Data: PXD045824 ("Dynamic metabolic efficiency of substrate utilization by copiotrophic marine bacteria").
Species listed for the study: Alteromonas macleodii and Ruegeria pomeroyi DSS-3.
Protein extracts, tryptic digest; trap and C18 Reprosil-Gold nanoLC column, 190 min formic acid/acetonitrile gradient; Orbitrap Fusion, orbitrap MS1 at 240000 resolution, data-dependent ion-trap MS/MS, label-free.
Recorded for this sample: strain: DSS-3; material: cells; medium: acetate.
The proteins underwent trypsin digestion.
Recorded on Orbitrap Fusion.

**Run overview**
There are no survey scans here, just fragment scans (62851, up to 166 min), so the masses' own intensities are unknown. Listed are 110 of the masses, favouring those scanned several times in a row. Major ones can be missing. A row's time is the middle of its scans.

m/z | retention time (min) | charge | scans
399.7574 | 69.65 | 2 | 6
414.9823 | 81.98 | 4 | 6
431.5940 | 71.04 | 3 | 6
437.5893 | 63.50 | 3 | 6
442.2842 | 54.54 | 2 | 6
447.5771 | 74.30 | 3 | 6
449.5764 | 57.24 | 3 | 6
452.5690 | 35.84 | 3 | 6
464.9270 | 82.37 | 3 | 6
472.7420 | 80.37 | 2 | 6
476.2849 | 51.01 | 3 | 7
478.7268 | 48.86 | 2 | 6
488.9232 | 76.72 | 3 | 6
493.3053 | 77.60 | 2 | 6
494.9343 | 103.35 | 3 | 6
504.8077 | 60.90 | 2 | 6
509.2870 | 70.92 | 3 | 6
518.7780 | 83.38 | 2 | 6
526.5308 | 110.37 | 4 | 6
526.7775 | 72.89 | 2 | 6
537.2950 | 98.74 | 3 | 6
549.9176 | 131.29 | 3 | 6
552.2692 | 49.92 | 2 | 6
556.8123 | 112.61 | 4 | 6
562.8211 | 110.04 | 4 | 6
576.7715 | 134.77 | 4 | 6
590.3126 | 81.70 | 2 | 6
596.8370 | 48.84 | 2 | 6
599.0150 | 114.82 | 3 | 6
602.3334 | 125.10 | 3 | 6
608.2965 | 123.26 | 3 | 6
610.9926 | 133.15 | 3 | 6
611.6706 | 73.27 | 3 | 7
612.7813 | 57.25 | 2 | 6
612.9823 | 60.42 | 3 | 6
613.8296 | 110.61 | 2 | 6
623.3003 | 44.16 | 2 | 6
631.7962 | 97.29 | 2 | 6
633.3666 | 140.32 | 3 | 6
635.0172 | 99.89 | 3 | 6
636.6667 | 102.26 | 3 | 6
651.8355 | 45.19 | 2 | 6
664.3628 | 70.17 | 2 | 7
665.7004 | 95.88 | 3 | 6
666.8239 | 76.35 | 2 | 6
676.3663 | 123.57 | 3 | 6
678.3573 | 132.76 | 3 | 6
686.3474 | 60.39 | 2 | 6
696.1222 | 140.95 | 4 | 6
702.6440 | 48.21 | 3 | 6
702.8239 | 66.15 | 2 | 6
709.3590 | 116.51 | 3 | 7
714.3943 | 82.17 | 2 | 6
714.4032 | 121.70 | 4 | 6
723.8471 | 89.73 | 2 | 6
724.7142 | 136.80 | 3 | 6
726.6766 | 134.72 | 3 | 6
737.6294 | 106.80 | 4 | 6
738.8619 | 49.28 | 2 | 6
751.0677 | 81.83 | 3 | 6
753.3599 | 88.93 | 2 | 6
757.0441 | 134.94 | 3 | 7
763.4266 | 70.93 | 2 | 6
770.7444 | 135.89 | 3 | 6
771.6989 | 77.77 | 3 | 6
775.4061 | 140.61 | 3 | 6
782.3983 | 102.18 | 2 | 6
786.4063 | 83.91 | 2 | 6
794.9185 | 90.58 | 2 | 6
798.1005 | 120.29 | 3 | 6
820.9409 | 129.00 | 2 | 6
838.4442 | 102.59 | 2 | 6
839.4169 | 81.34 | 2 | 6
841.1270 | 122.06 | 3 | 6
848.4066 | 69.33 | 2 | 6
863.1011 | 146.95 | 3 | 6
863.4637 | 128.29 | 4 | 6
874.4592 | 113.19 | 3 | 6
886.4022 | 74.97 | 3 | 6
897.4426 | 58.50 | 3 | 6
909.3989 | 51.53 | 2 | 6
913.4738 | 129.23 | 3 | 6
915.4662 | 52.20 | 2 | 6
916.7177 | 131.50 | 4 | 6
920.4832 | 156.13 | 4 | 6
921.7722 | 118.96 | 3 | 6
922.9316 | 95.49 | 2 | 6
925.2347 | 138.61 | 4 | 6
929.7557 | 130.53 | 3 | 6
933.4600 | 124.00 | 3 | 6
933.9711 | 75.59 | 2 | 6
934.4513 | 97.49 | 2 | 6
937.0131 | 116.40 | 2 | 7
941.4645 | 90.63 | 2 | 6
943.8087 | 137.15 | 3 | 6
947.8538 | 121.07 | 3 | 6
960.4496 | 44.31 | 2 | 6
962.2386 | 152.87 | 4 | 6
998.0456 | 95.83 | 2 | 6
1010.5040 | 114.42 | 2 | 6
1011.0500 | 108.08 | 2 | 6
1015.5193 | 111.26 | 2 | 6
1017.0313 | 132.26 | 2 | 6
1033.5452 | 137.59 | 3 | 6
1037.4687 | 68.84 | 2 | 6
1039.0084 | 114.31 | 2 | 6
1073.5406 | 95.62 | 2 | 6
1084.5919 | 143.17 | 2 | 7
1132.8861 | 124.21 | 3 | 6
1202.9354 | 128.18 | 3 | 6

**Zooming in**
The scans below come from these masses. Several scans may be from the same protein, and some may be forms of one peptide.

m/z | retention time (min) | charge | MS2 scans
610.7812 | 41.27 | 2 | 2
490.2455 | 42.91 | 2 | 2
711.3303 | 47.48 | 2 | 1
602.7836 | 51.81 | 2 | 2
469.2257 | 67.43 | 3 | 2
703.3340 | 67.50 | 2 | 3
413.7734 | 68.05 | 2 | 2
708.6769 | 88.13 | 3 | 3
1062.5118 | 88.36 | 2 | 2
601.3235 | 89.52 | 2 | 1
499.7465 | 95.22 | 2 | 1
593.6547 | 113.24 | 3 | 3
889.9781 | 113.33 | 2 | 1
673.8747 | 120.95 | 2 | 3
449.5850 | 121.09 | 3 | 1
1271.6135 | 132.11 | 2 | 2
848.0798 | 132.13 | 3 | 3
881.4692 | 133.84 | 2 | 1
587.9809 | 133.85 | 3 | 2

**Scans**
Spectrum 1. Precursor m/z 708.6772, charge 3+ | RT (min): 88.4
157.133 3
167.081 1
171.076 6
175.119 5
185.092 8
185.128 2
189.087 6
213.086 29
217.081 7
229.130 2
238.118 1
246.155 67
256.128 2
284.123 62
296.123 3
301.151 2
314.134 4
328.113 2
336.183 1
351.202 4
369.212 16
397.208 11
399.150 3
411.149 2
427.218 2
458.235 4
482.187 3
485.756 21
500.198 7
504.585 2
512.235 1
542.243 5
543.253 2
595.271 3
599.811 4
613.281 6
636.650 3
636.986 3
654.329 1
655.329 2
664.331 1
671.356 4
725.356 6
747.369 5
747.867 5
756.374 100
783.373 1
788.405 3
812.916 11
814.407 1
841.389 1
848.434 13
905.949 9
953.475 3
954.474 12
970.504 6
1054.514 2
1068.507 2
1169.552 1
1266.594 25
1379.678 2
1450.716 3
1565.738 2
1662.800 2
Candidates, best first:
1. TDPDALPSEIDGLEGRPDAR | 0.99
Explained peaks: y14++ (756.374); y2 (246.155); int PDA (284.123); int DP (213.086); y9++ (485.756); int ALPS (369.212); y16++ (848.434); y18++ (954.474); int PDAL (397.208); y15++ (812.916); y17++ (905.949); int PS (185.092); b2 (217.081); b5 (500.198); y9 (970.504); a2 (189.087); b6 (613.281); y14-NH3++ (747.867); int PSEID (542.243); y1 (175.119); y14-H2O++ (747.369); y11++ (599.811); b3 (314.134); y4 (458.235); y6 (671.356); y18+++ isotope (636.986); y9-NH3 (953.475); b6-H2O (595.271); int DPDA (399.150); int AL-CO (157.133); y18+++ (636.650); b3-H2O (296.123); b5-H2O (482.187); int DPD (328.113); int AL (185.128); int LPSE (427.218); b4-H2O (411.149); y10-NH3 (1068.507); y12-H2O++ (655.329); y2-NH3 (229.130); y6-NH3 (654.329); y7-NH3 (783.373); int PS-H2O (167.081); y12++ (664.331); y6++ (336.183)

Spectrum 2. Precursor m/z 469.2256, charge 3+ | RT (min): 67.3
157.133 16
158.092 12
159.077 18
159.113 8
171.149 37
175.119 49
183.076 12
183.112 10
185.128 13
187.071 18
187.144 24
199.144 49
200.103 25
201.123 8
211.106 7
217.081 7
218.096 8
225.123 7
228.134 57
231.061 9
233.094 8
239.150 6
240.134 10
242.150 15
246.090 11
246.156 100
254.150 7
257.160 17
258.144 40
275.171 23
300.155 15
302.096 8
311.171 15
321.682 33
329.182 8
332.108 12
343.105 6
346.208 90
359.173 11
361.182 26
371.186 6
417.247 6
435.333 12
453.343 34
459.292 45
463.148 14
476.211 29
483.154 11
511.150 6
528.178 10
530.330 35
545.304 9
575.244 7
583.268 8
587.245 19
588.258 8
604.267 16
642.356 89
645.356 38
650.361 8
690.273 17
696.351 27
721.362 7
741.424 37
Candidates, best first:
1. INMTDDADAIAQK | 0.99
Explained peaks: y3 (346.208); b2 (228.134); y4 (459.292); y2-NH3 (258.144); y6 (645.356); y5 (530.330); y2 (275.171); y2-H2O (257.160); b6 (690.273); int DAI (300.155); int MTDD (463.148); int TDD (332.108); b3 (359.173); y3-NH3 (329.182); int DDA (302.096); b5 (575.244); b2-NH3 (211.106)

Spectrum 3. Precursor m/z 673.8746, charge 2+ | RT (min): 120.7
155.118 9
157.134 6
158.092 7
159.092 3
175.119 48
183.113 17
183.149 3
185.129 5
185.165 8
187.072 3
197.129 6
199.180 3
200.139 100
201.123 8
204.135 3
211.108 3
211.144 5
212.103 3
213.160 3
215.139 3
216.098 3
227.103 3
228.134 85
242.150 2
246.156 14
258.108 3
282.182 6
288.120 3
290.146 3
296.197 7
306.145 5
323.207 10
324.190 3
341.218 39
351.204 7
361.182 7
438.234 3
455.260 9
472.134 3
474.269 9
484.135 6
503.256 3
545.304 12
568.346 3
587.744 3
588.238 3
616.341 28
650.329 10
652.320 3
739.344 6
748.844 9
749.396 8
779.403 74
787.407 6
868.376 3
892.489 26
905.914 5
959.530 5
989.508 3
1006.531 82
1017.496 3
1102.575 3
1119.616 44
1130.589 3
Candidates, best first:
1. NLINIYAALADR | 0.99
Explained peaks: a2 (200.139); b2 (228.134); y9 (1006.531); y7 (779.403); y1 (175.119); y10 (1119.616); b3 (341.218); y6 (616.341); y8 (892.489); y5 (545.304); b3-H2O (323.207); b4 (455.260); y4 (474.269); y1-NH3 (158.092); y3 (361.182); int AL-CO (157.134); int YAA (306.145); int AL (185.129); int AD (187.072); y2 (290.146); b2-NH3 (211.108); b3-NH3 (324.190); y9-NH3 (989.508); b4-NH3 (438.234); b5 (568.346)

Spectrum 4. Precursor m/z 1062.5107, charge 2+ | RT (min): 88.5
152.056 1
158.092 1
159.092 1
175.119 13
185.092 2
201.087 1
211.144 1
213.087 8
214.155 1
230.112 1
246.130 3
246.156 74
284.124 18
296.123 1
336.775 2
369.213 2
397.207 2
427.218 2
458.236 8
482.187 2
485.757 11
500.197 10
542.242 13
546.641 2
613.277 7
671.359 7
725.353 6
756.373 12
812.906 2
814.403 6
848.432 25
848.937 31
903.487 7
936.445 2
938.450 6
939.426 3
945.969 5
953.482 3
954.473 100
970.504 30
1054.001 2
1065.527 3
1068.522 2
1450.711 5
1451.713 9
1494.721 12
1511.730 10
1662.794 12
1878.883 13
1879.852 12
Same neutral mass as scan 1, in a different charge state and at about the same time. Shared peaks include that scan's y2, y4, y6, y9, y14++, y15++, y16++ and y18++.
Candidates, best first:
1. TDPDALPSEIDGLEGRPDAR | 0.90
Explained peaks: y18++ (954.473); y2 (246.156); y16++ isotope (848.937); y9 (970.504); y16++ (848.432); int PDA (284.124); y1 (175.119); int PSEID (542.242); b18 (1878.883); y14-NH3 (1494.721); y14++ (756.373); y14 (1511.730); b5 (500.197); int DP (213.087); y4 (458.236); b6 (613.277); y6 (671.359); y18-NH3++ (945.969); y9-NH3 (953.482); int ALPS (369.213); precursor-NH3++ (1054.001); b5-H2O (482.187); y10-NH3 (1068.522); y15++ (812.906); int PS (185.092); int LPSE (427.218); int PDAL (397.207); b3-H2O (296.123); y1-NH3 (158.092); int LP (211.144)

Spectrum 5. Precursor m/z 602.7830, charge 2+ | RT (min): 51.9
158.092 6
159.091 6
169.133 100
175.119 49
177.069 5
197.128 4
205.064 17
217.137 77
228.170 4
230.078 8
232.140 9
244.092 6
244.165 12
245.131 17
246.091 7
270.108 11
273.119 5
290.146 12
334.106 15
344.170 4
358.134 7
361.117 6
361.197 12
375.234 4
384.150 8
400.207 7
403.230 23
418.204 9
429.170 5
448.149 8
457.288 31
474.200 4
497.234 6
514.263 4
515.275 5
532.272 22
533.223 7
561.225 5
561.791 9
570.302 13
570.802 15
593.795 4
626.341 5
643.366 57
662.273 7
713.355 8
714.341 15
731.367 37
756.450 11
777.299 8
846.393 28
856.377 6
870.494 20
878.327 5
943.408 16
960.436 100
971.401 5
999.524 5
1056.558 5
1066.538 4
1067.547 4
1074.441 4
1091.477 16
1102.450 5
Candidates, best first:
1. LMNDQAEIDR | 0.99
Explained peaks: y8 (960.436); a2 (217.137); y1 (175.119); y6 (731.367); y7 (846.393); y3 (403.230); y4 (532.272); b2 (245.131); y9 (1091.477); y8-NH3 (943.408); y6-NH3 (714.341); y2 (290.146); y6-H2O (713.355); int ND (230.078); int MN (246.091); int NDQ (358.134); int DQ (244.092); y1-NH3 (158.092); int MND (361.117); y2-NH3 (273.119); int NDQA (429.170); y9-NH3 (1074.441); b4 (474.200); y4-H2O (514.263)
Likely co-fragmented peptide: M[Oxidation]GENIWGRPK, charge 2, m/z 602.30; its peaks: b2 (205.064); y2 (244.165); b3 (334.106); b4 (448.149); y4 (457.288); y5 (643.366); y6 (756.450); y7 (870.494); y9 (1056.558)

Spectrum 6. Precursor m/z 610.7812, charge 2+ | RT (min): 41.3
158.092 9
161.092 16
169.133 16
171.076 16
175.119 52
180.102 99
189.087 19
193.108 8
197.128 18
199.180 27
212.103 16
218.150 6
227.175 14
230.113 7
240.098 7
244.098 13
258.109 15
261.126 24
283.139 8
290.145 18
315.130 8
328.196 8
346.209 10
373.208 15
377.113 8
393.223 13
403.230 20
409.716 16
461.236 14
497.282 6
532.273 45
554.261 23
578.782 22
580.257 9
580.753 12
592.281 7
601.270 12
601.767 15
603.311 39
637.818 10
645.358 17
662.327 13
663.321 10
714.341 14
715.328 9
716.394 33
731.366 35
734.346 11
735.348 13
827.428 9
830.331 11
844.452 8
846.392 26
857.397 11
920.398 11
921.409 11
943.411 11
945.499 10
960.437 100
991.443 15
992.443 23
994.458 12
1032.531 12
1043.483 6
Compared with scan 5, this peptide measures about 16.00 Da heavier. The peaks in common include scan 5's y1, y2, y3, y4, y6, y7 and y8. Shifted by that mass: that scan's b2 to 261.126.
Candidates, best first:
1. LM[Oxidation]NDQAEIDR | 0.99
Explained peaks: y8 (960.437); y1 (175.119); y4 (532.273); y5 (603.311); y6 (731.366); y7 (846.392); b2 (261.126); precursor-CH4SO++ (578.782); y3 (403.230); b2-CH4SO (197.128); y2 (290.145); y6-NH3 (714.341); y8-NH3 (943.411); y1-NH3 (158.092); int M[Oxidation]ND (377.113); int DQA (315.130)

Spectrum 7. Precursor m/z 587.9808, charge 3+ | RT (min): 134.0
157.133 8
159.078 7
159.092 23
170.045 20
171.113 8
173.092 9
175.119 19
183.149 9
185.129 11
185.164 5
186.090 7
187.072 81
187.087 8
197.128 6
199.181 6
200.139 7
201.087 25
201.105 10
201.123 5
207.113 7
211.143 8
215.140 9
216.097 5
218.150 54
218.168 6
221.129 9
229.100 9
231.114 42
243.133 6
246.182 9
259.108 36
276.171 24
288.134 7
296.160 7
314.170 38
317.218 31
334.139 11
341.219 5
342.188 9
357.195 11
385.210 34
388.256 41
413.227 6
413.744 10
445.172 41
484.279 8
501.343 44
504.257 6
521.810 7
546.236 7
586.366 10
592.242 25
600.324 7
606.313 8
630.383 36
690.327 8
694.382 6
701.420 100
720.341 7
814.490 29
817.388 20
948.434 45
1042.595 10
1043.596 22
Candidates, best first:
1. [Gln->pyro-Glu]-QFGEFKPMLAELAVAK | 0.99
Explained peaks: y7 (701.420); int GE (187.072); y2 (218.150); b8 (948.434); y5 (501.343); a2 (231.114); y4 (388.256); b4 (445.172); int LAE (314.170); y6 (630.383); b2 (259.108); int AELA (385.210); y3 (317.218); b5 (592.242); int AE (201.087); int FK (276.171); b7 (817.388); int LA (185.129); int KPM (357.195); int FGE (334.139); y10 (1042.595); int PM-CO (201.105); int PM (229.100); int AE-CO (173.092); int EL-CO (215.140); int AV (171.113); int LA-CO (157.133); a3 (288.134); b6 (720.341); int GE-CO (159.078); y2-H2O (200.139); int LAE-H2O (296.160); int EL (243.133); y2-NH3 (201.123)

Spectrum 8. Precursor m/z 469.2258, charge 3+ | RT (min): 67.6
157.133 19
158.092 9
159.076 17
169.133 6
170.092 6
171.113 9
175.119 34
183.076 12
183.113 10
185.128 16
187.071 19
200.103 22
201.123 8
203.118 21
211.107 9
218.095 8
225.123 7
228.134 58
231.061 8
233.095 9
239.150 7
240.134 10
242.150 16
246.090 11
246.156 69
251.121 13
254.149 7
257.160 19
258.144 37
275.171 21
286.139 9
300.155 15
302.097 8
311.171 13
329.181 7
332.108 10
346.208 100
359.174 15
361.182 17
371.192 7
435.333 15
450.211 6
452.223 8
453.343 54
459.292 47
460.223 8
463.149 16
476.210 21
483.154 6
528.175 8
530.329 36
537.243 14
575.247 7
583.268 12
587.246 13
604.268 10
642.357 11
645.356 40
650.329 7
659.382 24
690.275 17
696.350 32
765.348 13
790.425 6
Same precursor as scan 2 and at about the same time. Shared peaks include that scan's b3, b5, b6, y2, y3, y4, y5 and y6.
Candidates, best first:
1. INMTDDADAIAQK | 0.99
Explained peaks: y3 (346.208); b2 (228.134); y4 (459.292); y6 (645.356); y2-NH3 (258.144); y5 (530.329); y2 (275.171); y2-H2O (257.160); b6 (690.275); int MTDD (463.149); b3 (359.174); int DAI (300.155); int TDD (332.108); b2-NH3 (211.107); int DDA (302.097); b4 (460.223); int ADAI (371.192); y3-NH3 (329.181); b5 (575.247)
Likely co-fragmented peptide: GIDLSGMSR, charge 2, m/z 468.23; its peaks: b2 (171.113); y1 (175.119); b3 (286.139); y4 (450.211); y5 (537.243); y6 (650.329)

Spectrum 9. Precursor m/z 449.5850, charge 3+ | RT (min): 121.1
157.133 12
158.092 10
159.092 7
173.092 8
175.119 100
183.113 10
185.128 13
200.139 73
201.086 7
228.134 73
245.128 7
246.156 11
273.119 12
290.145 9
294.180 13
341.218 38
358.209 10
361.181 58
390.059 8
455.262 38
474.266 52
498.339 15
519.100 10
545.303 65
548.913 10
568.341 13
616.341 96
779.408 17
Same neutral mass as scan 3, at another charge and at about the same time. Recurring here: that scan's b5, y1, y2, y3, y4, y5, y6 and y7.
Candidates, best first:
1. NLINIYAALADR | 0.99
Explained peaks: y1 (175.119); y6 (616.341); a2 (200.139); b2 (228.134); y5 (545.303); y3 (361.181); y4 (474.266); b3 (341.218); b4 (455.262); y7 (779.408); int AL (185.128); b5 (568.341); y2-NH3 (273.119); int AL-CO (157.133); y1-NH3 (158.092); y2 (290.145)

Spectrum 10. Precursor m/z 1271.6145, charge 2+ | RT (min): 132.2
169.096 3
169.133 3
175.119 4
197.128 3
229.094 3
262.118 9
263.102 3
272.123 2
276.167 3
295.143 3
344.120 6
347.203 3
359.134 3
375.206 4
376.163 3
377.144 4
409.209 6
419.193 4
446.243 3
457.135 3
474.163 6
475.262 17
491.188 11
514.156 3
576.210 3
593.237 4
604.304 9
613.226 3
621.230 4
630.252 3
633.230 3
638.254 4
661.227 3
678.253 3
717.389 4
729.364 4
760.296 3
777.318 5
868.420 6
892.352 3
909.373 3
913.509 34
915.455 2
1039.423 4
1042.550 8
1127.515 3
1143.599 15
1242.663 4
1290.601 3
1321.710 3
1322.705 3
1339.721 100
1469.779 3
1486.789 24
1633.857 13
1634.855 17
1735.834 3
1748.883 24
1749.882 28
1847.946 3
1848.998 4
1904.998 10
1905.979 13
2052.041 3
Candidates, best first:
1. FNNDFGVDFFPVTEPVIEGAATR | 0.98
Explained peaks: y13 (1339.721); y9 (913.509); y16 isotope (1749.882); y14 (1486.789); y16 (1748.883); y5 (475.262); y15 isotope (1634.855); y11 (1143.599); y15 (1633.857); b4 (491.188); b2 (262.118); y6 (604.304); y10 (1042.550); b4-NH3 (474.163); int NND (344.120); b7-NH3 (777.318); int DFGV (419.193); y1 (175.119); b5-NH3 (621.230); y7 (717.389); b5 (638.254); b9-NH3 (1039.423); int NDF (377.144); y12 (1242.663); b3 (376.163); y2 (276.167); y3 (347.203); int DF (263.102); y13-NH3 (1322.705); int PV-CO (169.133); y13-H2O (1321.710); y19 (2052.041); b6-NH3 (678.253); int PV (197.128); b3-NH3 (359.134); b8-NH3 (892.352); y17 (1847.946); b8 (909.373); int FF (295.143); int NN (229.094); int GVD (272.123)

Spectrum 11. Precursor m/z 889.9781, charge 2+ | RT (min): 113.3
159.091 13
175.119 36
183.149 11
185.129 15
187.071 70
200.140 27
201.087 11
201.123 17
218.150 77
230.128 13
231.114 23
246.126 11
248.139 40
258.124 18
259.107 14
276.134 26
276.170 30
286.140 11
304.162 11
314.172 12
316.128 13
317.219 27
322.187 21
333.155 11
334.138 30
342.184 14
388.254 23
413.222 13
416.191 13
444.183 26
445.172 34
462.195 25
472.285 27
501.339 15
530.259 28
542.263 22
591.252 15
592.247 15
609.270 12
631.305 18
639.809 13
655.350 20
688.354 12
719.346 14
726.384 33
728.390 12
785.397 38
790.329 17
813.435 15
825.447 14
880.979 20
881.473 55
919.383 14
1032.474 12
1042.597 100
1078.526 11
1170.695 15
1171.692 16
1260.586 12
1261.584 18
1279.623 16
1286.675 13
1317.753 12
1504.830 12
Compared with scan 7, this peptide measures about 17.02 Da heavier. Shared peaks include scan 7's y2, y3, y4, y5 and y10. Moved by the same mass: that scan's b2 to 276.134, b4 to 462.195, b5 to 609.270.
Candidates, best first:
1. QFGEFKPMLAELAVAK | 0.99
Explained peaks: y10 (1042.597); y2 (218.150); int GE (187.071); precursor-NH3++ (881.473); a2 (248.139); b4-NH3 (445.172); int FK (276.170); int FGE (334.138); y2-H2O (200.140); y3 (317.219); b4-H2O (444.183); b2 (276.134); b4 (462.195); y4 (388.254); int PMLAE (542.263); int PMLAEL (655.350); precursor-H2O++ (880.979); b11-NH3++ (631.305); b2-H2O (258.124); b11-NH3 (1261.584); y2-NH3 (201.123); y11 isotope (1171.692); y11 (1170.695); y5 (501.339); b5-H2O (591.252); int LA (185.129); b5-NH3 (592.247); b6-H2O (719.346); b2-NH3 (259.107); int PML (342.184); b3-NH3 (316.128); b11++ (639.809); int PMLA (413.222); b11-H2O (1260.586); y12 (1317.753); int LAE (314.172); b5 (609.270); int AE (201.087); b9 (1078.526); b3 (333.155)

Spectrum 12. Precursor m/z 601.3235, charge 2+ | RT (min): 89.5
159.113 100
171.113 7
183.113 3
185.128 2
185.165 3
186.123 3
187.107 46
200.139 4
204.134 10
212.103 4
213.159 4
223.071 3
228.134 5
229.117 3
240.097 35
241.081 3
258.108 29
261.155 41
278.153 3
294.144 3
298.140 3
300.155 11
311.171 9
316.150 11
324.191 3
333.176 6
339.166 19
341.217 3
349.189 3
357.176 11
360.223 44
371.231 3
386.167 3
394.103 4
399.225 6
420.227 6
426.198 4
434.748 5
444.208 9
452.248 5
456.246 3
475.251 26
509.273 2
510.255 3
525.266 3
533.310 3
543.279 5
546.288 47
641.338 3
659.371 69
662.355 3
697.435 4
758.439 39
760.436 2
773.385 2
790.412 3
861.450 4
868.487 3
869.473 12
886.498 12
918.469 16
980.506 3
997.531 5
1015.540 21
Candidates, best first:
1. SVEQVLADVGGK | 0.99
Explained peaks: a2 (159.113); y7 (659.371); y6 (546.288); b2 (187.107); y4 (360.223); y3 (261.155); y8 (758.439); int EQ-H2O (240.097); int EQ (258.108); y5 (475.251); y10 (1015.540); int VEQ-H2O (339.166); y9 (886.498); y9-NH3 (869.473); b3 (316.150); int LAD (300.155); int VEQ (357.176); y2 (204.134); b4 (444.208); int VLAD (399.225); y10-H2O (997.531); y9-H2O++ (434.748); int QV (228.134); b5 (543.279); int VL (213.159); int QV-CO (200.139); b4-H2O (426.198); b3-H2O (298.140); b10-H2O (980.506); int QVL (341.217); int VEQV (456.246); int VL-CO (185.165); y9-H2O (868.487); int VE (229.117); y2-H2O (186.123); b5-H2O (525.266); int LA (185.128)

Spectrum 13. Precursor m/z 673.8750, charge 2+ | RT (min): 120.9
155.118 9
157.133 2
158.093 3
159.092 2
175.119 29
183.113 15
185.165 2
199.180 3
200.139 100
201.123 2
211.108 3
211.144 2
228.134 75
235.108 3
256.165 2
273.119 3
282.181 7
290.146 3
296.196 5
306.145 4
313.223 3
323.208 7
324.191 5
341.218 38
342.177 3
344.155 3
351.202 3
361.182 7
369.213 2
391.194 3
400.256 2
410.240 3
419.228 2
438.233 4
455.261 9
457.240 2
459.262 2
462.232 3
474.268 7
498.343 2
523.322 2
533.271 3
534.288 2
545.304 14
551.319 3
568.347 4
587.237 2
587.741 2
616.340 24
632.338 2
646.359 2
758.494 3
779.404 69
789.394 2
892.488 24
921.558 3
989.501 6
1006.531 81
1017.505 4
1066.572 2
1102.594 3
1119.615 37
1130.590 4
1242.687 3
Same precursor as scan 3 and at about the same time. Recurring here: that scan's y3, y4, y5, y6, y7, y8, y9 and y10.
Candidates, best first:
1. NLINIYAALADR | 0.99
Explained peaks: a2 (200.139); y9 (1006.531); b2 (228.134); y7 (779.404); b3 (341.218); y10 (1119.615); y1 (175.119); y6 (616.340); y8 (892.488); y5 (545.304); b4 (455.261); y4 (474.268); y3 (361.182); b3-H2O (323.208); y9-NH3 (989.501); b3-NH3 (324.191); int YAA (306.145); b5 (568.347); b4-NH3 (438.233); a3 (313.223); y10-NH3 (1102.594); y3-NH3 (344.155); y2 (290.146); y2-NH3 (273.119); b2-NH3 (211.108); y1-NH3 (158.093); b5-NH3 (551.319); int YA (235.108); int NIYA (462.232); y4-NH3 (457.240); int AAL (256.165); int IYAA (419.228)

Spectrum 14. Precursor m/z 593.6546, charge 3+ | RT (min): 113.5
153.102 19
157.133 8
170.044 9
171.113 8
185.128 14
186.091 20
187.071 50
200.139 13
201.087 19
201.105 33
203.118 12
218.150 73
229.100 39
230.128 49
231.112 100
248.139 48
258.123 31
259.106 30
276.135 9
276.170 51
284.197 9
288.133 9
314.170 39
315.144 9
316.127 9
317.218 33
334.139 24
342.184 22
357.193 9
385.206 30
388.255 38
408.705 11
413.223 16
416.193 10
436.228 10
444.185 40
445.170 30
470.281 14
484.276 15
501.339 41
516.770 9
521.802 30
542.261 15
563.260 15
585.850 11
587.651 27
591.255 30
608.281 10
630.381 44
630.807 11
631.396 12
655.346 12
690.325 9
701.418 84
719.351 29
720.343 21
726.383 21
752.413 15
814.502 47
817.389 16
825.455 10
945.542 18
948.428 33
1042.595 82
Same neutral mass as scan 11, at another charge and at about the same time. Recurring here: that scan's b2, y2, y3, y4, y5 and y10.
Candidates, best first:
1. QFGEFKPMLAELAVAK | 0.99
Explained peaks: y7 (701.418); y10 (1042.595); y2 (218.150); int FK (276.170); int GE (187.071); a2 (248.139); y8 (814.502); y6 (630.381); y5 (501.339); b4-H2O (444.185); int PM (229.100); int LAE (314.170); y4 (388.255); b8-NH3 (948.428); int PM-CO (201.105); y3 (317.218); b2-H2O (258.123); int AELA (385.206); b5-H2O (591.255); b2-NH3 (259.106); b4-NH3 (445.170); y10++ (521.802); b6-H2O (719.351); precursor-H2O+++ (587.651); int FGE (334.139); int PML (342.184); int AE (201.087); y9 (945.542); int PMLA (413.223); b7-NH3 (817.389); y14++ (752.413); int PMLAE (542.261); int KPML (470.281); int LA (185.128); y2-H2O (200.139); int PMLAEL (655.346); b7-H2O++ (408.705); y11++ (585.850); b11-H2O++ (630.807); b2 (276.135); int KPM (357.193); b3-H2O (315.144); int LAV (284.197); b3-NH3 (316.127); int AV (171.113); int LA-CO (157.133)

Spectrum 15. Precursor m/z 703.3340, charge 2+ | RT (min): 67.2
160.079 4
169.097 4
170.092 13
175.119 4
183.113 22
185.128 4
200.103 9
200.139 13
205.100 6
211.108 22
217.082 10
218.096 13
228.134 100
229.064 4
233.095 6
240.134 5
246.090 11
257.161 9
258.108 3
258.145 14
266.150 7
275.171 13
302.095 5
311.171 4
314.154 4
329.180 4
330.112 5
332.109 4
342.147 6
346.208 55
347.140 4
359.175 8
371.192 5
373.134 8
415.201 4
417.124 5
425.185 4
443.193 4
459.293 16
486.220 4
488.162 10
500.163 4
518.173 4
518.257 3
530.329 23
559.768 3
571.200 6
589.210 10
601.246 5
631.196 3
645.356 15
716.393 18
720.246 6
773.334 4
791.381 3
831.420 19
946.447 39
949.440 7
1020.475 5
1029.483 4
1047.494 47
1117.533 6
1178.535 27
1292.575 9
The same neutral mass as scan 2, in a different charge state and at about the same time. Shared peaks include that scan's b2, b3, y2, y3, y4, y5 and y6.
Candidates, best first:
1. INMTDDADAIAQK | 0.99
Explained peaks: b2 (228.134); y3 (346.208); y10 (1047.494); y9 (946.447); y11 (1178.535); y5 (530.329); b2-NH3 (211.108); y8 (831.420); y7 (716.393); y4 (459.293); y6 (645.356); y2-NH3 (258.145); y2 (275.171); int NM-CO (218.096); a2 (200.139); int NM (246.090); int TD (217.082); y2-H2O (257.161); y12 (1292.575); int AQ (200.103); b3 (359.175); int DADA (373.134); int MT (233.095); int MT-CO (205.100); b3-NH3 (342.147); int ADAI (371.192); int DDAD (417.124); int TDD (332.109); int NMT (347.140); b4-NH3 (443.193); int AI (185.128); y3-NH3 (329.180); y10-H2O (1029.483); int ADA (258.108)

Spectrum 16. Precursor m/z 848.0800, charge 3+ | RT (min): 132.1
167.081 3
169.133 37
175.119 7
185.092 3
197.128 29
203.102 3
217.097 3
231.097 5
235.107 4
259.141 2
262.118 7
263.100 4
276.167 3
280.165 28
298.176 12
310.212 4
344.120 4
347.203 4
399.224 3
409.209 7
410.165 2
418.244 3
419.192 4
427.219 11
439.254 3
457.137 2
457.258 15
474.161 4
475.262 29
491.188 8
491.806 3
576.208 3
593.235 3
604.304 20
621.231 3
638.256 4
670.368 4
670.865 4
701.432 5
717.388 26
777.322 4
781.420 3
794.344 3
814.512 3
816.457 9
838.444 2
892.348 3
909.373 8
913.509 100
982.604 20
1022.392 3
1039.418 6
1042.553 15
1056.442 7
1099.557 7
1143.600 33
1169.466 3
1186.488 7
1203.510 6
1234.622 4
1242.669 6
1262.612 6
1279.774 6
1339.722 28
Same neutral mass as scan 10, at another charge and at about the same time. Shared peaks include that scan's y5, y6, y7, y9, y10, y11, y12 and y13.
Candidates, best first:
1. FNNDFGVDFFPVTEPVIEGAATR | 0.98
Explained peaks: y9 (913.509); int PV-CO (169.133); y11 (1143.600); y5 (475.262); int PV (197.128); y13 (1339.722); int PVT-H2O (280.165); y7 (717.388); y6 (604.304); y9++ (457.258); y10 (1042.553); int PVT (298.176); int PVTE (427.219); y8 (816.457); b8 (909.373); b4 (491.188); b2 (262.118); b9 (1056.442); y1 (175.119); b10-NH3 (1186.488); y12 (1242.669); b9-NH3 (1039.418); b10 (1203.510); int TE (231.097); int PVI (310.212); b7-NH3 (777.322); y13++ isotope (670.865); b5 (638.256); y13++ (670.368); int DFGV (419.192); y3 (347.203); int DF-CO (235.107); b4-NH3 (474.161); int DF (263.100); int NND (344.120); int TE-CO (203.102); b8-NH3 (892.348); b5-NH3 (621.231); b7 (794.344); int EPVI (439.254); int VIEG (399.224); y2 (276.167); y4 (418.244); y2-NH3 (259.141)

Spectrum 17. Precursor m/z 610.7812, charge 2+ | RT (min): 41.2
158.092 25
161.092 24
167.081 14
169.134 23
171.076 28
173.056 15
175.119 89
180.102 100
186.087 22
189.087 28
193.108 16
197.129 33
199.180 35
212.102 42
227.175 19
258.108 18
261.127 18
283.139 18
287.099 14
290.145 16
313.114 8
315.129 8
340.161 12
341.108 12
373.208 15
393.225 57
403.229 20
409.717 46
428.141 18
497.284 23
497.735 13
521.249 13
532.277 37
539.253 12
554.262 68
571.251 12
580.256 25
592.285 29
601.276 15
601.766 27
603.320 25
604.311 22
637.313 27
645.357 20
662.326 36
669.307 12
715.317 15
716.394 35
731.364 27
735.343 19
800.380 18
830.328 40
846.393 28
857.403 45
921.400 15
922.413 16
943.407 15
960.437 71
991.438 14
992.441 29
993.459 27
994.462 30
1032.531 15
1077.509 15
Same precursor as scan 6 and at about the same time. The peaks in common include that scan's b2, y1, y2, y3, y4, y6, y7 and y8.
Candidates, best first:
1. LM[Oxidation]NDQAEIDR | 0.99
Explained peaks: y1 (175.119); y8 (960.437); y4 (532.277); b2-CH4SO (197.129); y7 (846.393); y6 (731.364); y1-NH3 (158.092); y3 (403.229); b2 (261.127); y2 (290.145); y8-NH3 (943.407); int DQA (315.129)

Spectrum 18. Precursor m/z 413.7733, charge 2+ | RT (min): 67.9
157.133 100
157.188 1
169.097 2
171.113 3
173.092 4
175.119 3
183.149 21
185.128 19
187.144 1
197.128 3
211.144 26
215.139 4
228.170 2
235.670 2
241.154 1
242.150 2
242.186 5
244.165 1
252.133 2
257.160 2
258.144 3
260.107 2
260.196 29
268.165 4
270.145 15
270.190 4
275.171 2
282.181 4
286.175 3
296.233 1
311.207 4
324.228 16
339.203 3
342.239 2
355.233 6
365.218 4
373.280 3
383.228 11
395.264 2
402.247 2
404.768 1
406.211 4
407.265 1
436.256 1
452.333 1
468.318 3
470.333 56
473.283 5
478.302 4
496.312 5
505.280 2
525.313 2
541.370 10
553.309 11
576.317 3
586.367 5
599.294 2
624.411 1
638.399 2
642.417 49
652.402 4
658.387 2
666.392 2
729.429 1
Candidates, best first:
1. AITAPILK | 0.99
Explained peaks: a2 (157.133); y4 (470.333); y6 (642.417); y2 (260.196); int PI (211.144); int PI-CO (183.149); b2 (185.128); int PIL (324.228); int TAP (270.145); int ITAP (383.228); y5 (541.370); y2-H2O (242.186); int IT (215.139); int API (282.181); int TA (173.092); b3-H2O (268.165); int IT-H2O (197.128); y3 (373.280); b4-H2O (339.203); b3 (286.175); int AP (169.097); int APIL (395.264); int TAP-H2O (252.133); y4++ (235.670); int IT-CO (187.144); precursor-H2O++ (404.768); b5-H2O (436.256); y6-H2O (624.411)

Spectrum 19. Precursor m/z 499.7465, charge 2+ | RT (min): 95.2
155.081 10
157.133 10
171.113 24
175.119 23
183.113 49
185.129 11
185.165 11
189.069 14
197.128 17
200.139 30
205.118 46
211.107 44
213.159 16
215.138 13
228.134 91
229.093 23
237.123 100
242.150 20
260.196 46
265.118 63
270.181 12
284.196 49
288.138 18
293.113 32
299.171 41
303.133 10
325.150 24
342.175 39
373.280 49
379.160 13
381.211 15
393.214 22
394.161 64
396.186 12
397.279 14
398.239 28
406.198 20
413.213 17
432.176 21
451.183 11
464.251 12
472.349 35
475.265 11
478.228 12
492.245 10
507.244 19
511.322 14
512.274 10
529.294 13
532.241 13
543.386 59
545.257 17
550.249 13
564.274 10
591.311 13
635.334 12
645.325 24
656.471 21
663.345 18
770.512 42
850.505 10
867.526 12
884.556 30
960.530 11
Candidates, best first:
1. TYEIVGMVS | 0.99
Explained peaks: a2 (237.123); b3 (394.161); b2 (265.118); y2 (205.118); b6-H2O (645.325); int YEI (406.198); b4 (507.244); int VGM (288.138); int IVG (270.181); y5 (492.245)
Likely co-fragmented peptide: LNNLAVLLK, charge 2, m/z 499.32; its peaks: b2 (228.134); y2 (260.196); b3 (342.175); y3 (373.280); y4 (472.349); y5 (543.386); y6 (656.471); y7 (770.512); y8 (884.556)

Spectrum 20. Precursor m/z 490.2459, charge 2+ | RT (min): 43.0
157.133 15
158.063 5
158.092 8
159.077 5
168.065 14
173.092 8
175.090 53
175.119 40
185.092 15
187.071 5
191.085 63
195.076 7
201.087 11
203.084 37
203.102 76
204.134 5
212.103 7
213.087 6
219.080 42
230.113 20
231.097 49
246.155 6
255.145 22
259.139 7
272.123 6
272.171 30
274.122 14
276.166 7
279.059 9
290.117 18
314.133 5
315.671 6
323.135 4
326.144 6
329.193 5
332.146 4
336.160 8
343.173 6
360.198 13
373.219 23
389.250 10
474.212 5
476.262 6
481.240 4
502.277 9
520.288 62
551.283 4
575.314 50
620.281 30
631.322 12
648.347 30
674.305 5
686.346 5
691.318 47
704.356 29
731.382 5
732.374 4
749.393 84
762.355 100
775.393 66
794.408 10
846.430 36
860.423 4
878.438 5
Candidates, best first:
1. TETQFTPR | 0.99
Explained peaks: y6 (749.393); a2 (203.102); y4 (520.288); b2 (231.097); y1 (175.119); y5 (648.347); y2 (272.171); y3 (373.219); y2-NH3 (255.145); y5-NH3 (631.322); y4-H2O (502.277); y1-NH3 (158.092); b2-H2O (213.087); y5-H2O++ (315.671); y6-H2O (731.382); y7 (878.438); b3-H2O (314.133); y7-H2O (860.423); y6-NH3 (732.374); b3 (332.146); precursor-H2O++ (481.240)
Likely co-fragmented peptide: SMAAEMGQR, charge 2, m/z 490.72; its peaks: b2 (219.080); b3 (290.117); y3 (360.198); y5 (620.281); y6 (691.318); y7 (762.355)

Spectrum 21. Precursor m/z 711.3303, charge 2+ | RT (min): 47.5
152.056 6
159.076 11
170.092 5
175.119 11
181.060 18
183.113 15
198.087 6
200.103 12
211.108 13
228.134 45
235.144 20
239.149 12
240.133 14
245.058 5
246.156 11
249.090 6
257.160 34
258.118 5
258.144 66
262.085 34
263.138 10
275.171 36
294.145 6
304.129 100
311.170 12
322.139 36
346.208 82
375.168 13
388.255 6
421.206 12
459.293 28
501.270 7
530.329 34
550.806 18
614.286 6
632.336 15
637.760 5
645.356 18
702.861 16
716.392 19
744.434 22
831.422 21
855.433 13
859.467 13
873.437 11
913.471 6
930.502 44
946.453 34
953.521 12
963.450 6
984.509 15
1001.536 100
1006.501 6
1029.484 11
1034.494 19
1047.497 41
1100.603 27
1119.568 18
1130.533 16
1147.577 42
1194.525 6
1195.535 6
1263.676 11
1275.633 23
Compared with scan 8, this peptide measures about 15.99 Da heavier. Recurring here: that scan's b2, y2, y3, y4, y5 and y6. Moved by the same mass: that scan's b3 to 375.168.
Candidates, best first:
1. INM[Oxidation]TDDADAIAQK | 0.99
Explained peaks: y3 (346.208); y2-NH3 (258.144); b2 (228.134); y10 (1047.497); y2 (275.171); y9 (946.453); y5 (530.329); y2-H2O (257.160); y4 (459.293); y8 (831.422); y7 (716.392); y6 (645.356); y11-CH4SO (1130.533); b3 (375.168); b2-NH3 (211.108); b3-CH4SO (311.170); y10-H2O (1029.484); y11 isotope (1195.535); y11 (1194.525)
Likely co-fragmented peptide: GTYVAADREALQK, charge 2, m/z 711.37; its peaks: b2 (159.076); b3 (322.139); y3 (388.255); b4 (421.206); y6 (744.434); y7 (859.467); y8 (930.502); b9 (963.450); y9 (1001.536); b10 (1034.494); y10 (1100.603); b11 (1147.577); y11 (1263.676); b12 (1275.633)

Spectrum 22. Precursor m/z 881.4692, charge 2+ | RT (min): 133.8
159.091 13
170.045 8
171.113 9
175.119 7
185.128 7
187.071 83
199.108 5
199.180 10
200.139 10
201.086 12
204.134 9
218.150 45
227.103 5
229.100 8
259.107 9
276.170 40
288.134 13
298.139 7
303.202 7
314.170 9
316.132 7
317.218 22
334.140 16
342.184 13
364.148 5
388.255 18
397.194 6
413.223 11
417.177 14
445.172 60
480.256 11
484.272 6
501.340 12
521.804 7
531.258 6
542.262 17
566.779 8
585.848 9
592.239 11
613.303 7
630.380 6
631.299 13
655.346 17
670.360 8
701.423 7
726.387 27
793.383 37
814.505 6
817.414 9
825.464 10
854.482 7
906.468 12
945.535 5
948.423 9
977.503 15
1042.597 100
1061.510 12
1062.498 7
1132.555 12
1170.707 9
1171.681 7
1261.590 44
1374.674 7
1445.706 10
The same neutral mass as scan 7, at another charge and at about the same time. Shared peaks include scan 7's b8, y2, y3, y4, y5, y6, y7 and y10.
Candidates, best first:
1. [Gln->pyro-Glu]-QFGEFKPMLAELAVAK | 0.99
Explained peaks: y10 (1042.597); int GE (187.071); b4 (445.172); y2 (218.150); b11 (1261.590); int FK (276.170); y3 (317.218); y4 (388.255); int PMLAE (542.262); int PMLAEL (655.346); int FGE (334.140); a4 (417.177); int PML (342.184); a3 (288.134); b11++ (631.299); y5 (501.340); b9 (1061.510); int AE (201.086); b10 (1132.555); b5 (592.239); int PMLA (413.223); y2-H2O (200.139); b13 (1445.706); int AV (171.113); int LAE (314.170); b8 (948.423); y11++ (585.848); b2 (259.107); int PM (229.100); b10++ (566.779); b3 (316.132); y10++ (521.804); y7 (701.423); int LA (185.128); b12 (1374.674); b9++ (531.258); y6 (630.380); y8 (814.505); y9 (945.535)

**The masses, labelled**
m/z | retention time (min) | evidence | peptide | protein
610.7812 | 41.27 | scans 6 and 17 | LM[Oxidation]NDQAEIDR | trpS
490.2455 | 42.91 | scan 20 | TETQFTPR | trpS
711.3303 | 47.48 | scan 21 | INM[Oxidation]TDDADAIAQK | trpS
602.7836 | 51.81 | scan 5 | LMNDQAEIDR | trpS
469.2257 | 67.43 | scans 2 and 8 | INMTDDADAIAQK | trpS
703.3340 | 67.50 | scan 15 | INMTDDADAIAQK | trpS
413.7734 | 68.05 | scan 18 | AITAPILK | trpS
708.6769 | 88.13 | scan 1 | TDPDALPSEIDGLEGRPDAR | trpS
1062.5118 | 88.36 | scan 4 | TDPDALPSEIDGLEGRPDAR | trpS
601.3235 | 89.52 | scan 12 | SVEQVLADVGGK | trpS
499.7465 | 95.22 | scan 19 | TYEIVGMVS | trpS
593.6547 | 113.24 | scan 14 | QFGEFKPMLAELAVAK | trpS
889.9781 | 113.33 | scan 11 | QFGEFKPMLAELAVAK | trpS
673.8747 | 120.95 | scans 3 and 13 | NLINIYAALADR | trpS
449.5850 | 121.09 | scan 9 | NLINIYAALADR | trpS
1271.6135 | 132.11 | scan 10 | FNNDFGVDFFPVTEPVIEGAATR | trpS
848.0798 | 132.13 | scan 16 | FNNDFGVDFFPVTEPVIEGAATR | trpS
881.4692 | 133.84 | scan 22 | [Gln->pyro-Glu]-QFGEFKPMLAELAVAK | trpS
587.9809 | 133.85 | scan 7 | [Gln->pyro-Glu]-QFGEFKPMLAELAVAK | trpS

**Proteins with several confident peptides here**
- Scans 1, 2, 3, 4, 5, 6, 7, 8, 9, 10, 11, 12, 13, 14, 15, 16, 17, 18, 19, 20, 21 and 22: 10 peptides of Tryptophan--tRNA ligase (trpS, Q5LWF0). These scans cover residues 2-9, 169-191, 213-225, 231-290, 301-310, 321-328 and 330-338 of its 338 residues.